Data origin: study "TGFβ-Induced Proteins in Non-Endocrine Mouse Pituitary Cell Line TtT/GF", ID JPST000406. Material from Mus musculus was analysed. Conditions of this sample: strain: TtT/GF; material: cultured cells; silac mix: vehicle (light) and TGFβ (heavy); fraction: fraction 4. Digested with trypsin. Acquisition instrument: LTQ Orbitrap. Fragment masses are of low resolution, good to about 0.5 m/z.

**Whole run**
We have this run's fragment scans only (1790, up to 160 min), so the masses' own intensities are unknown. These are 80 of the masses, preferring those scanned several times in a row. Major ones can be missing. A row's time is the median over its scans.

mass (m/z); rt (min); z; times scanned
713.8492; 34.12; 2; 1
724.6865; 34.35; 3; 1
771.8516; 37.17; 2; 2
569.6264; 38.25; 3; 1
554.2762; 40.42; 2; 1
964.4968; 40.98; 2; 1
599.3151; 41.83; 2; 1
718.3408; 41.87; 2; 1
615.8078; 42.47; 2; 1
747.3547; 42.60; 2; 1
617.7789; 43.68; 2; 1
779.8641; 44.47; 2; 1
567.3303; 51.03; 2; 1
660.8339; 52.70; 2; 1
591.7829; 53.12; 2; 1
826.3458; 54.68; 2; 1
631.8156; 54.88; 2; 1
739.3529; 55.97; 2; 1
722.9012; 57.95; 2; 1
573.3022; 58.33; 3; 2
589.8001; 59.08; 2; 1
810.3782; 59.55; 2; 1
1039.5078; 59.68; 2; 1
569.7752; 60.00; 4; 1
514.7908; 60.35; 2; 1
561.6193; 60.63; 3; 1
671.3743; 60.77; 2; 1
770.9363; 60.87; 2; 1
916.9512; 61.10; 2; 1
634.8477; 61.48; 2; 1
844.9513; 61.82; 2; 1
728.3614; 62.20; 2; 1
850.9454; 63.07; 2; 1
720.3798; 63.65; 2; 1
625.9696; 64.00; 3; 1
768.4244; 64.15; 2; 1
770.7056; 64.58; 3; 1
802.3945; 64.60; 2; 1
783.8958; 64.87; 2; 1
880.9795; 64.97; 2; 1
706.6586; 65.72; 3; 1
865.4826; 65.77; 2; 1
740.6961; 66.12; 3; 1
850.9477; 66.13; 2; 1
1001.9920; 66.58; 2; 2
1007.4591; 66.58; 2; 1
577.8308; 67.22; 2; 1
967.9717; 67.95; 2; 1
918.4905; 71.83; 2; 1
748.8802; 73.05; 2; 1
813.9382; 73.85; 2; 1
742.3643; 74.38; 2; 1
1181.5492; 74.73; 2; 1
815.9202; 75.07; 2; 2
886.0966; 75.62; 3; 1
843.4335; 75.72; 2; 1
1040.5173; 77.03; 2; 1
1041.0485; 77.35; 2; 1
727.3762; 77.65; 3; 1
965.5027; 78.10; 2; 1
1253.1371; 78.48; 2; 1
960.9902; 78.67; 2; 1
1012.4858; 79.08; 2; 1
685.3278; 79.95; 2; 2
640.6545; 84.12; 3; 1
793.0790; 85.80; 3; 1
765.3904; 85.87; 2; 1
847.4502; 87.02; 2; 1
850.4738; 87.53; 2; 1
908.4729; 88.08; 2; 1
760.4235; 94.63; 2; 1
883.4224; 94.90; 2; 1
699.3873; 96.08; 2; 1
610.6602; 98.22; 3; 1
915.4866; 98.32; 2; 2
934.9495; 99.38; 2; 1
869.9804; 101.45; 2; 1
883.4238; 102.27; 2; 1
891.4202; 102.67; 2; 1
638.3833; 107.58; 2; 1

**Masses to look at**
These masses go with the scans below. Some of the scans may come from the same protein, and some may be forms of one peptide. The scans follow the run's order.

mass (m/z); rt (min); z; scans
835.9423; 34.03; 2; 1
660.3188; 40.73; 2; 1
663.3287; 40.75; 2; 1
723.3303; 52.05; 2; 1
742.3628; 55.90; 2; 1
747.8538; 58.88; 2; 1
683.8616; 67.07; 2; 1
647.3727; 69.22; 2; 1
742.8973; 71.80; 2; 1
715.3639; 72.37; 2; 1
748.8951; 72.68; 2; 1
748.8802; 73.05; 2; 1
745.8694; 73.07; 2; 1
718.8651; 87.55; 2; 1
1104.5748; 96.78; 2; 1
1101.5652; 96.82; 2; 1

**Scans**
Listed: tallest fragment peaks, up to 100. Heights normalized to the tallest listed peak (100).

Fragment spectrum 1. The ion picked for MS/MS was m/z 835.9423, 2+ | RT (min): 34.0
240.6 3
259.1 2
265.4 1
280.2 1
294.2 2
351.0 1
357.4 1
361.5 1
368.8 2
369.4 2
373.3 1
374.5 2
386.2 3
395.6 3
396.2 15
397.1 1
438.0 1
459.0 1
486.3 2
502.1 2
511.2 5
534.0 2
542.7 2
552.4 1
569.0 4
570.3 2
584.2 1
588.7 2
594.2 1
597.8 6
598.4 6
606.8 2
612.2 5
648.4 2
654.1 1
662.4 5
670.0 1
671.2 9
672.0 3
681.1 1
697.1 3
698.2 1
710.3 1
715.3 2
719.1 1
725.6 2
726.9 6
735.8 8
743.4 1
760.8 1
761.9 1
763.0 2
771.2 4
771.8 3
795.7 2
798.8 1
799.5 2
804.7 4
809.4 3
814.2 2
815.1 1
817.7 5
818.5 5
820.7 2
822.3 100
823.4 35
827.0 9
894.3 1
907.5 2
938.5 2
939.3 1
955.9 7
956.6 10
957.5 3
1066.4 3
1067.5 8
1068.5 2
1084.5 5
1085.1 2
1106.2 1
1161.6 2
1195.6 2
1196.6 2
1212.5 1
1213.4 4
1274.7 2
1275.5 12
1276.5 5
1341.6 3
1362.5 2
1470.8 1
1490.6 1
Peak identities: 396.2 -> y3 +SQR[Label:13C(6)], 511.2 -> y4 +D, 612.2 -> y5 +T, 822.3 -> y7 +PL, 956.6 -> y8 +K[Label:13C(6)], 1084.5 -> y9 +Q, 606.8 -> y10(2+) +Q, 1341.6 -> y11 +E, 671.2 -> y11(2+), 735.8 -> y12(2+) +E, 1275.5 -> b11, 938.5 -> y8-18, 1066.4 -> y9-18, 1067.5 -> y9-17, 1195.6 -> y10-17, 597.8 -> y10-18(2+), 569.0 -> b5-18, 697.1 -> b6-18, 827.0 -> parent-18(2+), 397.1 -> y3 isotope, 823.4 -> y7 isotope, 939.3 -> y8-18 isotope, 957.5 -> y8 isotope, 1068.5 -> y9-17 isotope, 1276.5 -> b11 isotope
Proposed sequence: SIEEQQK[Label:13C(6)]PLTDSQR[Label:13C(6)] (near certain)

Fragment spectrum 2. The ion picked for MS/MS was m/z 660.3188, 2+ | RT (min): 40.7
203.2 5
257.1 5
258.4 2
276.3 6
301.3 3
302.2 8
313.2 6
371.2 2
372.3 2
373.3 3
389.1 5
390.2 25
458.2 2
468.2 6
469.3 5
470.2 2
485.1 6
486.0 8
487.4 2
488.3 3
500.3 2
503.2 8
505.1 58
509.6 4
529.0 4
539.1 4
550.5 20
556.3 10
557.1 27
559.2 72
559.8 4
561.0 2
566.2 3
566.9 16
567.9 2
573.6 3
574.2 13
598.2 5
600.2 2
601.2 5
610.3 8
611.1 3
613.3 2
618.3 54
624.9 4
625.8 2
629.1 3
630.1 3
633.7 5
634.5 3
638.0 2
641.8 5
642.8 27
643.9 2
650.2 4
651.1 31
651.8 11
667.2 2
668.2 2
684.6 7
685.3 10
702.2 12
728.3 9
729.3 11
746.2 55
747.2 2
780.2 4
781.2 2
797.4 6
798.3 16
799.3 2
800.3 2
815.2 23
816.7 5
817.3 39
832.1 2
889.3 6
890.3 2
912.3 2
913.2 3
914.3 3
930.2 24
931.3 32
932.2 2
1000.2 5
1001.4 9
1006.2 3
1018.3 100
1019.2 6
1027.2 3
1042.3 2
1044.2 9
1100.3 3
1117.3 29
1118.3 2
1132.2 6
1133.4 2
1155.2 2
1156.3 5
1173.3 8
Peak identities: 390.2 -> y3 +NEK, 505.1 -> y4 +D, 618.3 -> y5 +L, 746.2 -> y6 +Q, 817.3 -> y7 +A, 931.3 -> y8 +N, 1018.3 -> y9 +S, 1117.3 -> y10 +V, 559.2 -> y10(2+), 302.2 -> b3 +AMV, 389.1 -> b4 +S, 503.2 -> b5 +N, 574.2 -> b6 +A, 702.2 -> b7 +Q, 815.2 -> b8 +L, 930.2 -> b9 +D, 1044.2 -> b10 +N, 1173.3 -> b11 +E, 600.2 -> y5-18, 601.2 -> y5-17, 728.3 -> y6-18, 729.3 -> y6-17, 1000.2 -> y9-18, 1001.4 -> y9-17, 1100.3 -> y10-17, 485.1 -> b5-18, 486.0 -> b5-17, 556.3 -> b6-18, 557.1 -> b6-17, 798.3 -> b8-17, 1027.2 -> b10-17, 1156.3 -> b11-17, 651.1 -> parent-18(2+), 747.2 -> y6 isotope, 932.2 -> y8 isotope, 1019.2 -> y9 isotope, 1118.3 -> y10 isotope
Proposed sequence: AMVSNAQLDNEK (near certain)

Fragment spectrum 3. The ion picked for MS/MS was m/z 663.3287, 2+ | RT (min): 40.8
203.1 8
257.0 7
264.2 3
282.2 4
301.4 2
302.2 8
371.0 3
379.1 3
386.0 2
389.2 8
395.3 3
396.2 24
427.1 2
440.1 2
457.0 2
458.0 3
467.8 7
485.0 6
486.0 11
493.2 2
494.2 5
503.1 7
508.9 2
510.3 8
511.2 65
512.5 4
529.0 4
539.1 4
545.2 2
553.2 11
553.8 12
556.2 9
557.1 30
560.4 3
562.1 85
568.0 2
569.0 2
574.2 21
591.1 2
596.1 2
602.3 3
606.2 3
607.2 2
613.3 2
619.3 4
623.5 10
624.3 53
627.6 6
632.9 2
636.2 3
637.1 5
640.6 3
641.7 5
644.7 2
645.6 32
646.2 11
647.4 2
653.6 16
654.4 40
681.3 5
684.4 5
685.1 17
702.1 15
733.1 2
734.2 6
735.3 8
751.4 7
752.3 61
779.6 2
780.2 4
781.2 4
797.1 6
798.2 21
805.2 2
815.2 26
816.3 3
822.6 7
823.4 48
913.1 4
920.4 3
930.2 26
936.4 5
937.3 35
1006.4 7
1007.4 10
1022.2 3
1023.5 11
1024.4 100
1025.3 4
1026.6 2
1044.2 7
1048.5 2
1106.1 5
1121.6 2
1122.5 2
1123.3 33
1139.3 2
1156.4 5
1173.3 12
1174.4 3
Compared with scan 2, this peptide measures about 6.02 Da heavier. Recurring here: that scan's b4, b5, b6, b7, b8, b9 and b11. Moved by the same mass: that scan's y3 to 396.2, y4 to 511.2, y5 to 624.3, y6 to 752.3, y7 to 823.4.
Peak identities: 282.2 -> y2 +EK[Label:13C(6)], 396.2 -> y3 +N, 511.2 -> y4 +D, 624.3 -> y5 +L, 752.3 -> y6 +Q, 823.4 -> y7 +A, 937.3 -> y8 +N, 1024.4 -> y9 +S, 1123.3 -> y10 +V, 562.1 -> y10(2+), 203.1 -> b2 +AM, 389.2 -> b4 +VS, 503.1 -> b5 +N, 574.2 -> b6 +A, 702.1 -> b7 +Q, 815.2 -> b8 +L, 930.2 -> b9 +D, 1173.3 -> b11 +NE, 379.1 -> y3-17, 493.2 -> y4-18, 606.2 -> y5-18, 734.2 -> y6-18, 920.4 -> y8-17, 1006.4 -> y9-18, 1007.4 -> y9-17, 553.2 -> y10-18(2+), 371.0 -> b4-18, 485.0 -> b5-18, 486.0 -> b5-17, 556.2 -> b6-18, 557.1 -> b6-17, 685.1 -> b7-17, 798.2 -> b8-17, 1156.4 -> b11-17, 654.4 -> parent-18(2+), 816.3 -> b8 isotope, 1025.3 -> y9 isotope, 1174.4 -> b11 isotope
Proposed sequence: AMVSNAQLDNEK[Label:13C(6)] (near certain)

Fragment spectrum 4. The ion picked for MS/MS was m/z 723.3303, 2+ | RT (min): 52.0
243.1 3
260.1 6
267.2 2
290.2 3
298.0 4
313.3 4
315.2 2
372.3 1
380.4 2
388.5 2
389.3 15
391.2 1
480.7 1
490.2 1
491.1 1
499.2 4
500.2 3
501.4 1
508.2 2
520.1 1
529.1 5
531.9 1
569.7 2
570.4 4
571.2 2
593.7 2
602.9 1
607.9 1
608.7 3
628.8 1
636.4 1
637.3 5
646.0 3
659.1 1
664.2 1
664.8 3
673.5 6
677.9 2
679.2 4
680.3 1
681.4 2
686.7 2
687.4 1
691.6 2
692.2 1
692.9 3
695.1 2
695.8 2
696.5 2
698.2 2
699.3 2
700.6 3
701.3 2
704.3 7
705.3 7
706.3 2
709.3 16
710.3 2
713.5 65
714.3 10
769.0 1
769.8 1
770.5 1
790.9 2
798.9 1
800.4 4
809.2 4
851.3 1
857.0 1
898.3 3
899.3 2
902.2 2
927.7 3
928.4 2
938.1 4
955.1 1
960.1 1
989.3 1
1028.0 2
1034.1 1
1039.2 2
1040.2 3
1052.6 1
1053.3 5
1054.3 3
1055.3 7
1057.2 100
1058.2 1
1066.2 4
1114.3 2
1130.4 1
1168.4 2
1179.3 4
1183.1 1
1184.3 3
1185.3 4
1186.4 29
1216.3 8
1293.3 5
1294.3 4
Peak identities: 267.2 -> y2 +NK[Label:13C(6)], 508.2 -> y4 +QL, 637.3 -> y5 +E, 800.4 -> y6 +Y, 1057.2 -> y8 +PC[Carbamidomethyl], 1186.4 -> y9 +E, 260.1 -> b2 +VC[Carbamidomethyl], 389.3 -> b3 +E, 646.0 -> b5 +PC[Carbamidomethyl], 809.2 -> b6 +Y, 938.1 -> b7 +E, 1066.2 -> b8 +Q, 1179.3 -> b9 +L, 1293.3 -> b10 +N, 1168.4 -> y9-18, 1058.2 -> y8 isotope, 1294.3 -> b10 isotope
Proposed sequence: VC[Carbamidomethyl]EPC[Carbamidomethyl]YEQLNK[Label:13C(6)] (near certain)

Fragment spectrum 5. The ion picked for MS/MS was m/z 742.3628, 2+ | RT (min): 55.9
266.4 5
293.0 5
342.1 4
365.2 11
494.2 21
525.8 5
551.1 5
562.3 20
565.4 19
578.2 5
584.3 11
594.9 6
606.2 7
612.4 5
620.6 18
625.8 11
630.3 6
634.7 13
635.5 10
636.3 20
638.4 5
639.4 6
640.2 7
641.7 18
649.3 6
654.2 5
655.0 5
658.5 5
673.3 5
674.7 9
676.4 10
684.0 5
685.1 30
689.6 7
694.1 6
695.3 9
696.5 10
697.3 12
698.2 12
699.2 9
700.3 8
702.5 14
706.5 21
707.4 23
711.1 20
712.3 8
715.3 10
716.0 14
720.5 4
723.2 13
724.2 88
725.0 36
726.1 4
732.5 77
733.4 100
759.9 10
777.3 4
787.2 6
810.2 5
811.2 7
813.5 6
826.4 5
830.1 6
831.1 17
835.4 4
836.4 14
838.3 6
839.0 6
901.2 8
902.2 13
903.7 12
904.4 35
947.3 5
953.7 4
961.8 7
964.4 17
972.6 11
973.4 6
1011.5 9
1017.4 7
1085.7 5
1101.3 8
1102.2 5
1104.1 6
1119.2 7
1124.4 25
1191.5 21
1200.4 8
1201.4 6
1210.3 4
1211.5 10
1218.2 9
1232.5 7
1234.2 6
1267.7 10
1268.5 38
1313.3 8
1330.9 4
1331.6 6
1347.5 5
Peak identities: 365.2 -> y3 +VLK[Label:13C(6)], 494.2 -> y4 +E, 565.4 -> y5 +A, 636.3 -> y6 +A, 707.4 -> y7 +A, 836.4 -> y8 +E, 964.4 -> y9 +Q, 1124.4 -> y10 +C[Carbamidomethyl], 1211.5 -> y11 +S, 606.2 -> y11(2+), 1268.5 -> y12 +G, 634.7 -> y12(2+), 777.3 -> b7, 1119.2 -> b11, 1331.6 -> b13 +VL, 342.1 -> b4-18, 830.1 -> b8-18, 831.1 -> b8-17, 901.2 -> b9-18, 902.2 -> b9-17, 1101.3 -> b11-18, 1200.4 -> b12-18, 733.4 -> parent-18(2+)
Proposed sequence: NTGSC[Carbamidomethyl]QEAAAEVLK[Label:13C(6)] (near certain)

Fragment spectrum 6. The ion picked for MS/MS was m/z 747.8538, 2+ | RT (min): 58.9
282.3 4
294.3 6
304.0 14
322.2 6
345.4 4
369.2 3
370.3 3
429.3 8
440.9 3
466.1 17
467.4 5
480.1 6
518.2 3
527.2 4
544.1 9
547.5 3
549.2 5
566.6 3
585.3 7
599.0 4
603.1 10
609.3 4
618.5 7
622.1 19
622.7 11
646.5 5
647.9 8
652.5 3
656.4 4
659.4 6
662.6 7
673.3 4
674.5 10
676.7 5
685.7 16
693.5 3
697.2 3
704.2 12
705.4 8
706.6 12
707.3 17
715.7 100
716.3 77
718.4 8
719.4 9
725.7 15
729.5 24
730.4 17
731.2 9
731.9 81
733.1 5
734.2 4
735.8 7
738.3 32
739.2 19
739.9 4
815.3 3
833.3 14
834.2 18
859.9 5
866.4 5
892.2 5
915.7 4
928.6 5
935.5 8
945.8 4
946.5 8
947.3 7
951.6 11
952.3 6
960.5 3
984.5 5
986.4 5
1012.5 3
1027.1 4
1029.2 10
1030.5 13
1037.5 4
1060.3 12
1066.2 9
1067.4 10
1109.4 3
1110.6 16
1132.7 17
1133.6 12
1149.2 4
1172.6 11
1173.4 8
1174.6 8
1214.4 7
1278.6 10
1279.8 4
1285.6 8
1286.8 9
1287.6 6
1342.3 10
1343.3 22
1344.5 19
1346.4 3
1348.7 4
Peak identities: 369.2 -> y3 +SEK[Label:13C(6)], 466.1 -> y4 +P, 603.1 -> y5 +H, 718.4 -> y6 +D, 833.3 -> y7 +D, 946.5 -> y8 +L, 1132.7 -> y9 +W, 674.5 -> y11(2+) +SQ, 549.2 -> b4, 892.2 -> b7 +LDD, 1029.2 -> b8 +H, 1342.3 -> b11 +PSE, 585.3 -> y5-18, 815.3 -> y7-18, 1109.4 -> b9-17, 1133.6 -> y9 isotope
Proposed sequence: FSQWLDDHPSEK[Label:13C(6)] (very likely)

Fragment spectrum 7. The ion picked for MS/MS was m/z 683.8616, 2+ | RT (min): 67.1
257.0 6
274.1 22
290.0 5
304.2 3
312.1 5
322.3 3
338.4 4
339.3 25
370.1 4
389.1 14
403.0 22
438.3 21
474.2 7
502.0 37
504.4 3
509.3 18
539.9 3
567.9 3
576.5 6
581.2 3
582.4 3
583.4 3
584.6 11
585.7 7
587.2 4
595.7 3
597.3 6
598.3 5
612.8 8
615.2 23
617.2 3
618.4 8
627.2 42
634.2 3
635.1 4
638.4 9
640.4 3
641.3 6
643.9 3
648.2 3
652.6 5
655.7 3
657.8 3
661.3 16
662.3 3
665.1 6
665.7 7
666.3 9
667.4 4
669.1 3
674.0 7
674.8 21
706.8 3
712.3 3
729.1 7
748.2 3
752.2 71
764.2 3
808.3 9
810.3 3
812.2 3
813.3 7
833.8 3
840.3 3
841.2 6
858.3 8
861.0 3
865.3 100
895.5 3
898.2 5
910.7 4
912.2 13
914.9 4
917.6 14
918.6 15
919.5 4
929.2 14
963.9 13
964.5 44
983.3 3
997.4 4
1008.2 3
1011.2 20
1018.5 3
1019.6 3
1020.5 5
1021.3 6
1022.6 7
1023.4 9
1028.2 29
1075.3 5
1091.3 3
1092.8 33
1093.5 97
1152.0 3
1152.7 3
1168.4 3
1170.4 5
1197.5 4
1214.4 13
Peak identities: 339.3 -> y2 +WK[Label:13C(6)], 438.3 -> y3 +V, 509.3 -> y4 +A, 638.4 -> y5 +E, 752.2 -> y6 +N, 865.3 -> y7 +I, 964.5 -> y8 +V, 1093.5 -> y9 +E, 627.2 -> y10(2+) +C[Carbamidomethyl], 274.1 -> b2 +IC[Carbamidomethyl], 403.0 -> b3 +E, 502.0 -> b4 +V, 615.2 -> b5 +I, 729.1 -> b6 +N, 858.3 -> b7 +E, 929.2 -> b8 +A, 1028.2 -> b9 +V, 1214.4 -> b10 +W, 840.3 -> b7-18, 841.2 -> b7-17, 912.2 -> b8-17, 1011.2 -> b9-17, 1197.5 -> b10-17, 674.8 -> parent-18(2+)
Proposed sequence: IC[Carbamidomethyl]EVINEAVWK[Label:13C(6)] (near certain)

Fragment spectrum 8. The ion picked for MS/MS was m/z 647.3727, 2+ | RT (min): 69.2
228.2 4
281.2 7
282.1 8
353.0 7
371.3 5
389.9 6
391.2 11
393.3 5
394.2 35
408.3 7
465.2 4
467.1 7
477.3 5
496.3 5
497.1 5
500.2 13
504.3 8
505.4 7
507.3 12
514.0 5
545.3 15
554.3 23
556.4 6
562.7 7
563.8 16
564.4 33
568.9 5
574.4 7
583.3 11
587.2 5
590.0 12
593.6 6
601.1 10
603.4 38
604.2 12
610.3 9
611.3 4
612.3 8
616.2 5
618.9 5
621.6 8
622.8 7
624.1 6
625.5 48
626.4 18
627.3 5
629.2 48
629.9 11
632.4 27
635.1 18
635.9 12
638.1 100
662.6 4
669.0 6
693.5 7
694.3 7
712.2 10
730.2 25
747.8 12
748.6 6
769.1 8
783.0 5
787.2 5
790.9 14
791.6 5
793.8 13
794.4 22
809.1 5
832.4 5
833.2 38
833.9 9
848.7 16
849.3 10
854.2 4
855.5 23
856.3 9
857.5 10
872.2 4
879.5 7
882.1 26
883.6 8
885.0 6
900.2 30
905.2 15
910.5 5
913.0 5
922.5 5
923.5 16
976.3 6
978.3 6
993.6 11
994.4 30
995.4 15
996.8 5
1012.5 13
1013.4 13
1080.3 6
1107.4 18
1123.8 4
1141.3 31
Peak identities: 281.2 -> y2 +QK[Label:13C(6)], 394.2 -> y3 +L, 507.3 -> y4 +I, 564.4 -> y5 +G, 794.4 -> y7 +TE, 923.5 -> y8 +E, 994.4 -> y9 +A, 1107.4 -> y10 +L, 554.3 -> y10(2+), 500.2 -> b5, 601.1 -> b6 +T, 730.2 -> b7 +E, 787.2 -> b8 +G, 900.2 -> b9 +I, 1013.4 -> b10 +L, 1141.3 -> b11 +Q, 976.3 -> y9-18, 282.1 -> b3-18, 353.0 -> b4-18, 712.2 -> b7-18, 769.1 -> b8-18, 638.1 -> parent-18(2+)
Proposed sequence: SVLAETEGILQK[Label:13C(6)] (near certain)

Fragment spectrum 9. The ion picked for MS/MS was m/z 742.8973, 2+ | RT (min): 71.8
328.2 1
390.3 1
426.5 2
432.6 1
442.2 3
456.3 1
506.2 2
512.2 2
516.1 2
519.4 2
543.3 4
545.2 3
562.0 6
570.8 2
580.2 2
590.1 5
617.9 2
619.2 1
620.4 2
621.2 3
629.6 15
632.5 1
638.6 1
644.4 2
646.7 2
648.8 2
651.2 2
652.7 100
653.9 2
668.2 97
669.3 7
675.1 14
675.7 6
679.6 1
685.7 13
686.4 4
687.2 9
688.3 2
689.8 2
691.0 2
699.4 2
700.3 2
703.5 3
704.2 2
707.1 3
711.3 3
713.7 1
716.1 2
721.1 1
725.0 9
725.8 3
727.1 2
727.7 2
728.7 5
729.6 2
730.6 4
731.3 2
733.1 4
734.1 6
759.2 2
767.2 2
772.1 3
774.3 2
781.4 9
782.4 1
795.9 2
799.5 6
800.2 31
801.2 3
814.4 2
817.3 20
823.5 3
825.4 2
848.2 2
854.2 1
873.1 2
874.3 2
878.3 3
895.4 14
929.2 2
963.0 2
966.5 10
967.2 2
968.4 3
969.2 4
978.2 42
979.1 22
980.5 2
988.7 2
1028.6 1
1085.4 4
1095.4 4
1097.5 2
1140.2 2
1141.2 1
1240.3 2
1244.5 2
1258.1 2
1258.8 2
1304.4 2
Peak identities: 442.2 -> y3 +NFR[Label:13C(6)], 668.2 -> y5 +PE, 781.4 -> y6 +L, 895.4 -> y7 +N, 966.5 -> y8 +A, 1095.4 -> y9 +E, 629.6 -> y10(2+) +Y, 519.4 -> b4, 590.1 -> b5 +A, 704.2 -> b6 +N, 817.3 -> b7 +L, 651.2 -> y5-17, 878.3 -> y7-17, 687.2 -> b6-17, 799.5 -> b7-18, 800.2 -> b7-17, 669.3 -> y5 isotope, 688.3 -> b6-17 isotope, 782.4 -> y6 isotope, 801.2 -> b7-17 isotope
Proposed sequence: LLYEANLPENFR[Label:13C(6)] (near certain)

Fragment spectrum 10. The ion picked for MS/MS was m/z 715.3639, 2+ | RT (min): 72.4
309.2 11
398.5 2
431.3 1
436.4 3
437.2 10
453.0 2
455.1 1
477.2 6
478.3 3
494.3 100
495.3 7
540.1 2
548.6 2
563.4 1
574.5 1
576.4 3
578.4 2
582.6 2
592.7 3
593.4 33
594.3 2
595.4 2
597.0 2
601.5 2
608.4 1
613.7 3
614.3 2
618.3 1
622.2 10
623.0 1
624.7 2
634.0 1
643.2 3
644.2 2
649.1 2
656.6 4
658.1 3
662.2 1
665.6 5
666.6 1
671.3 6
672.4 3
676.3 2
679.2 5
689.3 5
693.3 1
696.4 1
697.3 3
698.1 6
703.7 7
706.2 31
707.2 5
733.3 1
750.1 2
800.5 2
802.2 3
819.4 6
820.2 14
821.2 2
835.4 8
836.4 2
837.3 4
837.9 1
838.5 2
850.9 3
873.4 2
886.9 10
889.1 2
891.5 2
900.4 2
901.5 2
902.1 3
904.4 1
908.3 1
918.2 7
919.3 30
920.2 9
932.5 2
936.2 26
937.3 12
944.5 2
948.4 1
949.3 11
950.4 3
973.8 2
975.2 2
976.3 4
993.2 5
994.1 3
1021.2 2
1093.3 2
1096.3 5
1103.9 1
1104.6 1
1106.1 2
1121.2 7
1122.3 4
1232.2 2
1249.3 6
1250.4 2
Peak identities: 309.2 -> y2 +QR[Label:13C(6)], 437.2 -> y3 +Q, 494.3 -> y4 +G, 593.4 -> y5 +V, 835.4 -> y7 +EL, 949.3 -> y8 +N, 1096.3 -> y9 +F, 622.2 -> y10(2+) +F, 837.3 -> b7, 936.2 -> b8 +V, 1249.3 -> b11 +GQQ, 477.2 -> y4-17, 689.3 -> y6-17, 819.4 -> b7-18, 820.2 -> b7-17, 918.2 -> b8-18, 919.3 -> b8-17, 976.3 -> b9-17, 495.3 -> y4 isotope, 594.3 -> y5 isotope, 821.2 -> b7-17 isotope, 836.4 -> y7 isotope, 920.2 -> b8-17 isotope, 937.3 -> b8 isotope, 950.4 -> y8 isotope, 1250.4 -> b11 isotope
Proposed sequence: GEFFNELVGQQR[Label:13C(6)] (near certain)

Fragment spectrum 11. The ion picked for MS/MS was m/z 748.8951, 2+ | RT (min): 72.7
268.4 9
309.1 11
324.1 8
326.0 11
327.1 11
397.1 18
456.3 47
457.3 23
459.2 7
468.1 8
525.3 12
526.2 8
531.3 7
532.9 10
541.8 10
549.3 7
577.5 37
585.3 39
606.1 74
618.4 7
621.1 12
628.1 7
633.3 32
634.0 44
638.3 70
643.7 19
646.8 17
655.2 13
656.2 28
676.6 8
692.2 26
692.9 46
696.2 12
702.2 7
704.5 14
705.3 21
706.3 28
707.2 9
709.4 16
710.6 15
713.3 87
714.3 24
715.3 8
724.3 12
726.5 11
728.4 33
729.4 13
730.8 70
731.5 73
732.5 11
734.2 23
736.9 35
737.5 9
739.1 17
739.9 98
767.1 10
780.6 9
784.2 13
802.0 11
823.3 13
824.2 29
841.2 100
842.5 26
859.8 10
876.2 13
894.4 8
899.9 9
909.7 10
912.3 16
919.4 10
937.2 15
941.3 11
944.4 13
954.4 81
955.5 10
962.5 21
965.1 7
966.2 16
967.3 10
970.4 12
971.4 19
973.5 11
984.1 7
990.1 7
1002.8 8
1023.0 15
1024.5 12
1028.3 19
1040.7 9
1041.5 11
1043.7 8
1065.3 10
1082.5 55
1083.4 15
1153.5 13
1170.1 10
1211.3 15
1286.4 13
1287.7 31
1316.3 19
Peak identities: 309.1 -> y2 +QR[Label:13C(6)], 456.3 -> y3 +F, 585.3 -> y4 +E, 713.3 -> y5 +Q, 841.2 -> y6 +Q, 954.4 -> y7 +L, 1082.5 -> y8 +Q, 541.8 -> y8(2+), 1153.5 -> y9 +A, 577.5 -> y9(2+), 634.0 -> y10(2+) +L, 656.2 -> b6, 784.2 -> b7 +Q, 912.3 -> b8 +Q, 1041.5 -> b9 +E, 696.2 -> y5-17, 823.3 -> y6-18, 824.2 -> y6-17, 326.0 -> b3-18, 397.1 -> b4-18, 525.3 -> b5-18, 638.3 -> b6-18, 894.4 -> b8-18, 1024.5 -> b9-17, 628.1 -> a6, 739.9 -> parent-18(2+), 714.3 -> y5 isotope, 955.5 -> y7 isotope, 1083.4 -> y8 isotope
Proposed sequence: ETLAQLQQEFQR[Label:13C(6)] (near certain)

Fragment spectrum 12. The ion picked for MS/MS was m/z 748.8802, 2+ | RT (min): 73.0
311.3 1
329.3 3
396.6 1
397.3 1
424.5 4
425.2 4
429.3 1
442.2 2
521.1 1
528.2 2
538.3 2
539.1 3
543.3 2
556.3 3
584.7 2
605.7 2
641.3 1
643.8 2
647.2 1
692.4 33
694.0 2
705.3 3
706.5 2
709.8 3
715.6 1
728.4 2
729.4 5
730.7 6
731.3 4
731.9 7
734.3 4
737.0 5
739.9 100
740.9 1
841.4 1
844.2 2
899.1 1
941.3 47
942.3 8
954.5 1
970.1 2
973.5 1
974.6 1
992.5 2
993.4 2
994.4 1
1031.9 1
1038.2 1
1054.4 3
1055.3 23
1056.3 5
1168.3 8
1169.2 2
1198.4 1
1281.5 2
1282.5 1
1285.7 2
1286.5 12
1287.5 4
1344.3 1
Peak identities: 543.3 -> y4, 729.4 -> y5 +W, 941.3 -> y7 +PD, 1055.3 -> y8 +N, 1168.3 -> y9 +I, 329.3 -> b3 +QSI, 442.2 -> b4 +I, 556.3 -> b5 +N, 425.2 -> b4-17, 538.3 -> b5-18, 539.1 -> b5-17, 739.9 -> parent-18(2+), 942.3 -> y7 isotope, 1056.3 -> y8 isotope, 1169.2 -> y9 isotope
Proposed sequence: QSIINPDWNFEK[Label:13C(6)] (near certain)

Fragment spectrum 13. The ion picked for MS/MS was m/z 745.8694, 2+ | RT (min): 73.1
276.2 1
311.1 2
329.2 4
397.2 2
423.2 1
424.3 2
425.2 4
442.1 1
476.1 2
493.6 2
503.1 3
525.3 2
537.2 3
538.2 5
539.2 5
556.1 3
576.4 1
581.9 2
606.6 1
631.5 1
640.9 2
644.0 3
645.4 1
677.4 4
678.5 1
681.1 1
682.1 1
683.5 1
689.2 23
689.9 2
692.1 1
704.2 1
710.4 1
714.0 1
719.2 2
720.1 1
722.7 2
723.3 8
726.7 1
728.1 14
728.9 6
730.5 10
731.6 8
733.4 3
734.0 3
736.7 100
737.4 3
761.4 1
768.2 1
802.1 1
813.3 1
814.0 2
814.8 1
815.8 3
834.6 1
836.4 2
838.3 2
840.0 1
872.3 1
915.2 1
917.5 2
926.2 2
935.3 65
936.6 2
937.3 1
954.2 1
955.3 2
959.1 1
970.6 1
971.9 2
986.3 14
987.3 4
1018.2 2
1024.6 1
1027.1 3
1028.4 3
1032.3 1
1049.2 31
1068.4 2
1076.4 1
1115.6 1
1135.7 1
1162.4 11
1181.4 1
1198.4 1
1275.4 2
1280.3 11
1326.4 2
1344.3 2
Against scan 12, the neutral mass is about 6.02 Da lighter. Recurring here: scan 12's b3. Shifted by that mass: scan 12's y4 to 537.2, y5 to 723.3, y7 to 935.3, y8 to 1049.2, y9 to 1162.4.
Peak identities: 537.2 -> y4, 723.3 -> y5 +W, 838.3 -> y6 +D, 935.3 -> y7 +P, 1049.2 -> y8 +N, 525.3 -> y8(2+), 1162.4 -> y9 +I, 329.2 -> b3 +QSI, 424.3 -> b4-18, 425.2 -> b4-17, 538.2 -> b5-18, 539.2 -> b5-17, 736.7 -> parent-18(2+)
Proposed sequence: QSIINPDWNFEK (near certain)

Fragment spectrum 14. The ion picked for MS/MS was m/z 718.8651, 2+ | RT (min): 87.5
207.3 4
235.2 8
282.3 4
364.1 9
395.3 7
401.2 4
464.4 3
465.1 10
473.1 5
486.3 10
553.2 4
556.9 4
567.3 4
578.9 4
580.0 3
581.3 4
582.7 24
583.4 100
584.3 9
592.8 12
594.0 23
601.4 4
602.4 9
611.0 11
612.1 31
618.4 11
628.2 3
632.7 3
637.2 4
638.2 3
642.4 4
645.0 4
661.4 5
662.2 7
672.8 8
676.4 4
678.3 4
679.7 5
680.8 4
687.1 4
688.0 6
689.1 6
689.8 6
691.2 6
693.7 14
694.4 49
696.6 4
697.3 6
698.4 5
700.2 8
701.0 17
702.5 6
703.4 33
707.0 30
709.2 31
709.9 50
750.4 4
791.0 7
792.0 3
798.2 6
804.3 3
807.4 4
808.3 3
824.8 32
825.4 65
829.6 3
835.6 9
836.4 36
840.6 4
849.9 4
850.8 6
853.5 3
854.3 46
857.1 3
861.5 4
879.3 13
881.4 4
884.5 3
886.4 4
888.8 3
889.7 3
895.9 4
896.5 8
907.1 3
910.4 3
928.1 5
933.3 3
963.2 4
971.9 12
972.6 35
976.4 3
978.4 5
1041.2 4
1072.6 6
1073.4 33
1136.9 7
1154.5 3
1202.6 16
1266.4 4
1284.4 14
Peak identities: 486.3 -> y3 +WFK[Label:13C(6)], 583.4 -> y4 +P, 825.4 -> y6 +LE, 972.6 -> y7 +F, 1073.4 -> y8 +T, 1202.6 -> y9 +E, 235.2 -> b2 +YA, 364.1 -> b3 +E, 465.1 -> b4 +T, 612.1 -> b5 +F, 854.3 -> b7 +LE, 1284.4 -> b10 +PWF, 807.4 -> y6-18, 592.8 -> y9-18(2+), 594.0 -> b5-18, 836.4 -> b7-18, 933.3 -> b8-18, 709.9 -> parent-18(2+), 584.3 -> y4 isotope
Proposed sequence: YAETFLEPWFK[Label:13C(6)] (near certain)

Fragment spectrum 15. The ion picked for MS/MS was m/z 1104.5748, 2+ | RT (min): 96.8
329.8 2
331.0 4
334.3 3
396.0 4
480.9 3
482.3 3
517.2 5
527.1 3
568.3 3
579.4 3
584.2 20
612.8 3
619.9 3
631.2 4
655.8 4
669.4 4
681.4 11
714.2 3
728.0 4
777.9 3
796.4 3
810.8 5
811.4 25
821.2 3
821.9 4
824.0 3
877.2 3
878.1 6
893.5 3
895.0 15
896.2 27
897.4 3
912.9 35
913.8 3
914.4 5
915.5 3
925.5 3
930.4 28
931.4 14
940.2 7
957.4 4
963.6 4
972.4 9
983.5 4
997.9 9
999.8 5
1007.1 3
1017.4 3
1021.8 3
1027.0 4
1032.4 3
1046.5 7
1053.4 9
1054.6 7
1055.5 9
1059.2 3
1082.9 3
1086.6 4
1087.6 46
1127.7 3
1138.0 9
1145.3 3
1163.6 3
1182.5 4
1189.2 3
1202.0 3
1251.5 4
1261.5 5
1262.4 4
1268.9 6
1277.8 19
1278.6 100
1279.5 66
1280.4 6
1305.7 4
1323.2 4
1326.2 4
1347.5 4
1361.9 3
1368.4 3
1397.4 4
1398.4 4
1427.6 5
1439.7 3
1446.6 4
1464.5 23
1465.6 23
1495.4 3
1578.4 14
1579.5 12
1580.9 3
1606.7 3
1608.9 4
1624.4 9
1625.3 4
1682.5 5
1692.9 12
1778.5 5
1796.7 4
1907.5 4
Peak identities: 584.2 -> y5, 811.4 -> y7 +NI, 940.2 -> y8 +E, 1053.4 -> y9 +L, 1278.6 -> y11 +PQ, 1464.5 -> y12 +W, 1578.4 -> y13 +N, 997.9 -> y17(2+), 1055.5 -> y18(2+) +N, 517.2 -> b5, 930.4 -> b8 +LNW, 1624.4 -> b14, 1163.6 -> y10-18, 1261.5 -> y11-17, 1446.6 -> y12-18, 1251.5 -> b11-17, 1606.7 -> b14-18, 931.4 -> b8 isotope, 1054.6 -> y9 isotope, 1262.4 -> y11-17 isotope, 1279.5 -> y11 isotope, 1465.6 -> y12 isotope, 1579.5 -> y13 isotope, 1625.3 -> b14 isotope
Proposed sequence: VNESSLNWPQLENIGNFIK[Label:13C(6)] (near certain)

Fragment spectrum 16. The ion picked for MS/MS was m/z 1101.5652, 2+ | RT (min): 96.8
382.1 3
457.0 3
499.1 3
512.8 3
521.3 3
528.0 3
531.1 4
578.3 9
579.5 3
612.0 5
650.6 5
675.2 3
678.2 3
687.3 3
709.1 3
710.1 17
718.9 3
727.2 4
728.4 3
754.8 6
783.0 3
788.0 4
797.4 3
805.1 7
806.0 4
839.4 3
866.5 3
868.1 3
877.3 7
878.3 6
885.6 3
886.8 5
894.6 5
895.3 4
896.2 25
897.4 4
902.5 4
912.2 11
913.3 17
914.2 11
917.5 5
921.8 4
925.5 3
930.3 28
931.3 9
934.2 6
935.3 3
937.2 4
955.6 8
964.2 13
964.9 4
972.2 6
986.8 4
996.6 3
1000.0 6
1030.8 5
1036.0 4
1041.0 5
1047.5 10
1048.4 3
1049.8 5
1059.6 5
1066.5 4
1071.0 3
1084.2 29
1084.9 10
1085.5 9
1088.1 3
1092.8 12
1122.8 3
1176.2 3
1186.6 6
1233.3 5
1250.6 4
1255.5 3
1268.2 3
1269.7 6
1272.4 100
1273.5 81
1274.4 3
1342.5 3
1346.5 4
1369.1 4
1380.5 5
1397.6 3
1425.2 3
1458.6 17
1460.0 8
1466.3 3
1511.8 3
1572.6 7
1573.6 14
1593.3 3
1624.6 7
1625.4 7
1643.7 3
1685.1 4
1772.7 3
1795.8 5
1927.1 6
Against scan 15, the neutral mass is about 6.02 Da lighter. Shared peaks include that scan's b8 and b14. Moved by the same mass: scan 15's y5 to 578.3, y8 to 934.2, y9 to 1047.5, y11 to 1272.4, y12 to 1458.6.
Peak identities: 521.3 -> y4, 578.3 -> y5 +G, 934.2 -> y8 +ENI, 1047.5 -> y9 +L, 1272.4 -> y11 +PQ, 1458.6 -> y12 +W, 1572.6 -> y13 +N, 1772.7 -> y15 +SL, 930.3 -> b8, 1397.6 -> b12, 1624.6 -> b14 +NI, 1795.8 -> b16 +GN, 1255.5 -> y11-17, 499.1 -> b5-18, 612.0 -> b6-18, 727.2 -> b7-17, 912.2 -> b8-18, 913.3 -> b8-17, 1250.6 -> b11-18, 1380.5 -> b12-17, 579.5 -> y5 isotope, 914.2 -> b8-17 isotope, 931.3 -> b8 isotope, 935.3 -> y8 isotope, 1048.4 -> y9 isotope, 1273.5 -> y11 isotope, 1625.4 -> b14 isotope
Proposed sequence: VNESSLNWPQLENIGNFIK (near certain)

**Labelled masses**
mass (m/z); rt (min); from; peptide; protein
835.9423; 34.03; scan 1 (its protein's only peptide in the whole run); SIEEQQK[Label:13C(6)]PLTDSQR[Label:13C(6)]; Ago2 (rests on one peptide)
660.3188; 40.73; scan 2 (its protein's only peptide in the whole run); AMVSNAQLDNEK; Lrrfip1 (or a close relative) (rests on one peptide)
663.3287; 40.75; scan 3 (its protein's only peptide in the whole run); AMVSNAQLDNEK[Label:13C(6)]; Lrrfip1 (or a close relative) (rests on one peptide)
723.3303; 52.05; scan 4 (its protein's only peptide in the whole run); VC[Carbamidomethyl]EPC[Carbamidomethyl]YEQLNK[Label:13C(6)]; Hgs (rests on one peptide)
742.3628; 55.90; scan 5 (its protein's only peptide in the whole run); NTGSC[Carbamidomethyl]QEAAAEVLK[Label:13C(6)]; Sptlc2 (rests on one peptide)
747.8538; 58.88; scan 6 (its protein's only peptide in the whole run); FSQWLDDHPSEK[Label:13C(6)]; Cog5 (rests on one peptide)
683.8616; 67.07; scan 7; IC[Carbamidomethyl]EVINEAVWK[Label:13C(6)]; Tpp2
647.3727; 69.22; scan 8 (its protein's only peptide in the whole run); SVLAETEGILQK[Label:13C(6)]; Ktn1 (rests on one peptide)
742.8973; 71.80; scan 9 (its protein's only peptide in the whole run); LLYEANLPENFR[Label:13C(6)]; Smap1 (rests on one peptide)
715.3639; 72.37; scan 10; GEFFNELVGQQR[Label:13C(6)]; Itgb1
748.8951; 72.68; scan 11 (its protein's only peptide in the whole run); ETLAQLQQEFQR[Label:13C(6)]; Pfdn6 (rests on one peptide)
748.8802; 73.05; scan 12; QSIINPDWNFEK[Label:13C(6)]; Nsf
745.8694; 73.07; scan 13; QSIINPDWNFEK; Nsf
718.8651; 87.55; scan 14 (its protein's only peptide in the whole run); YAETFLEPWFK[Label:13C(6)]; Thumpd1 (rests on one peptide)
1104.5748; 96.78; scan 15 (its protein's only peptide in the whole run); VNESSLNWPQLENIGNFIK[Label:13C(6)]; Cnn3 (rests on one peptide)
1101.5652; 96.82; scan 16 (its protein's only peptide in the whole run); VNESSLNWPQLENIGNFIK; Cnn3 (rests on one peptide)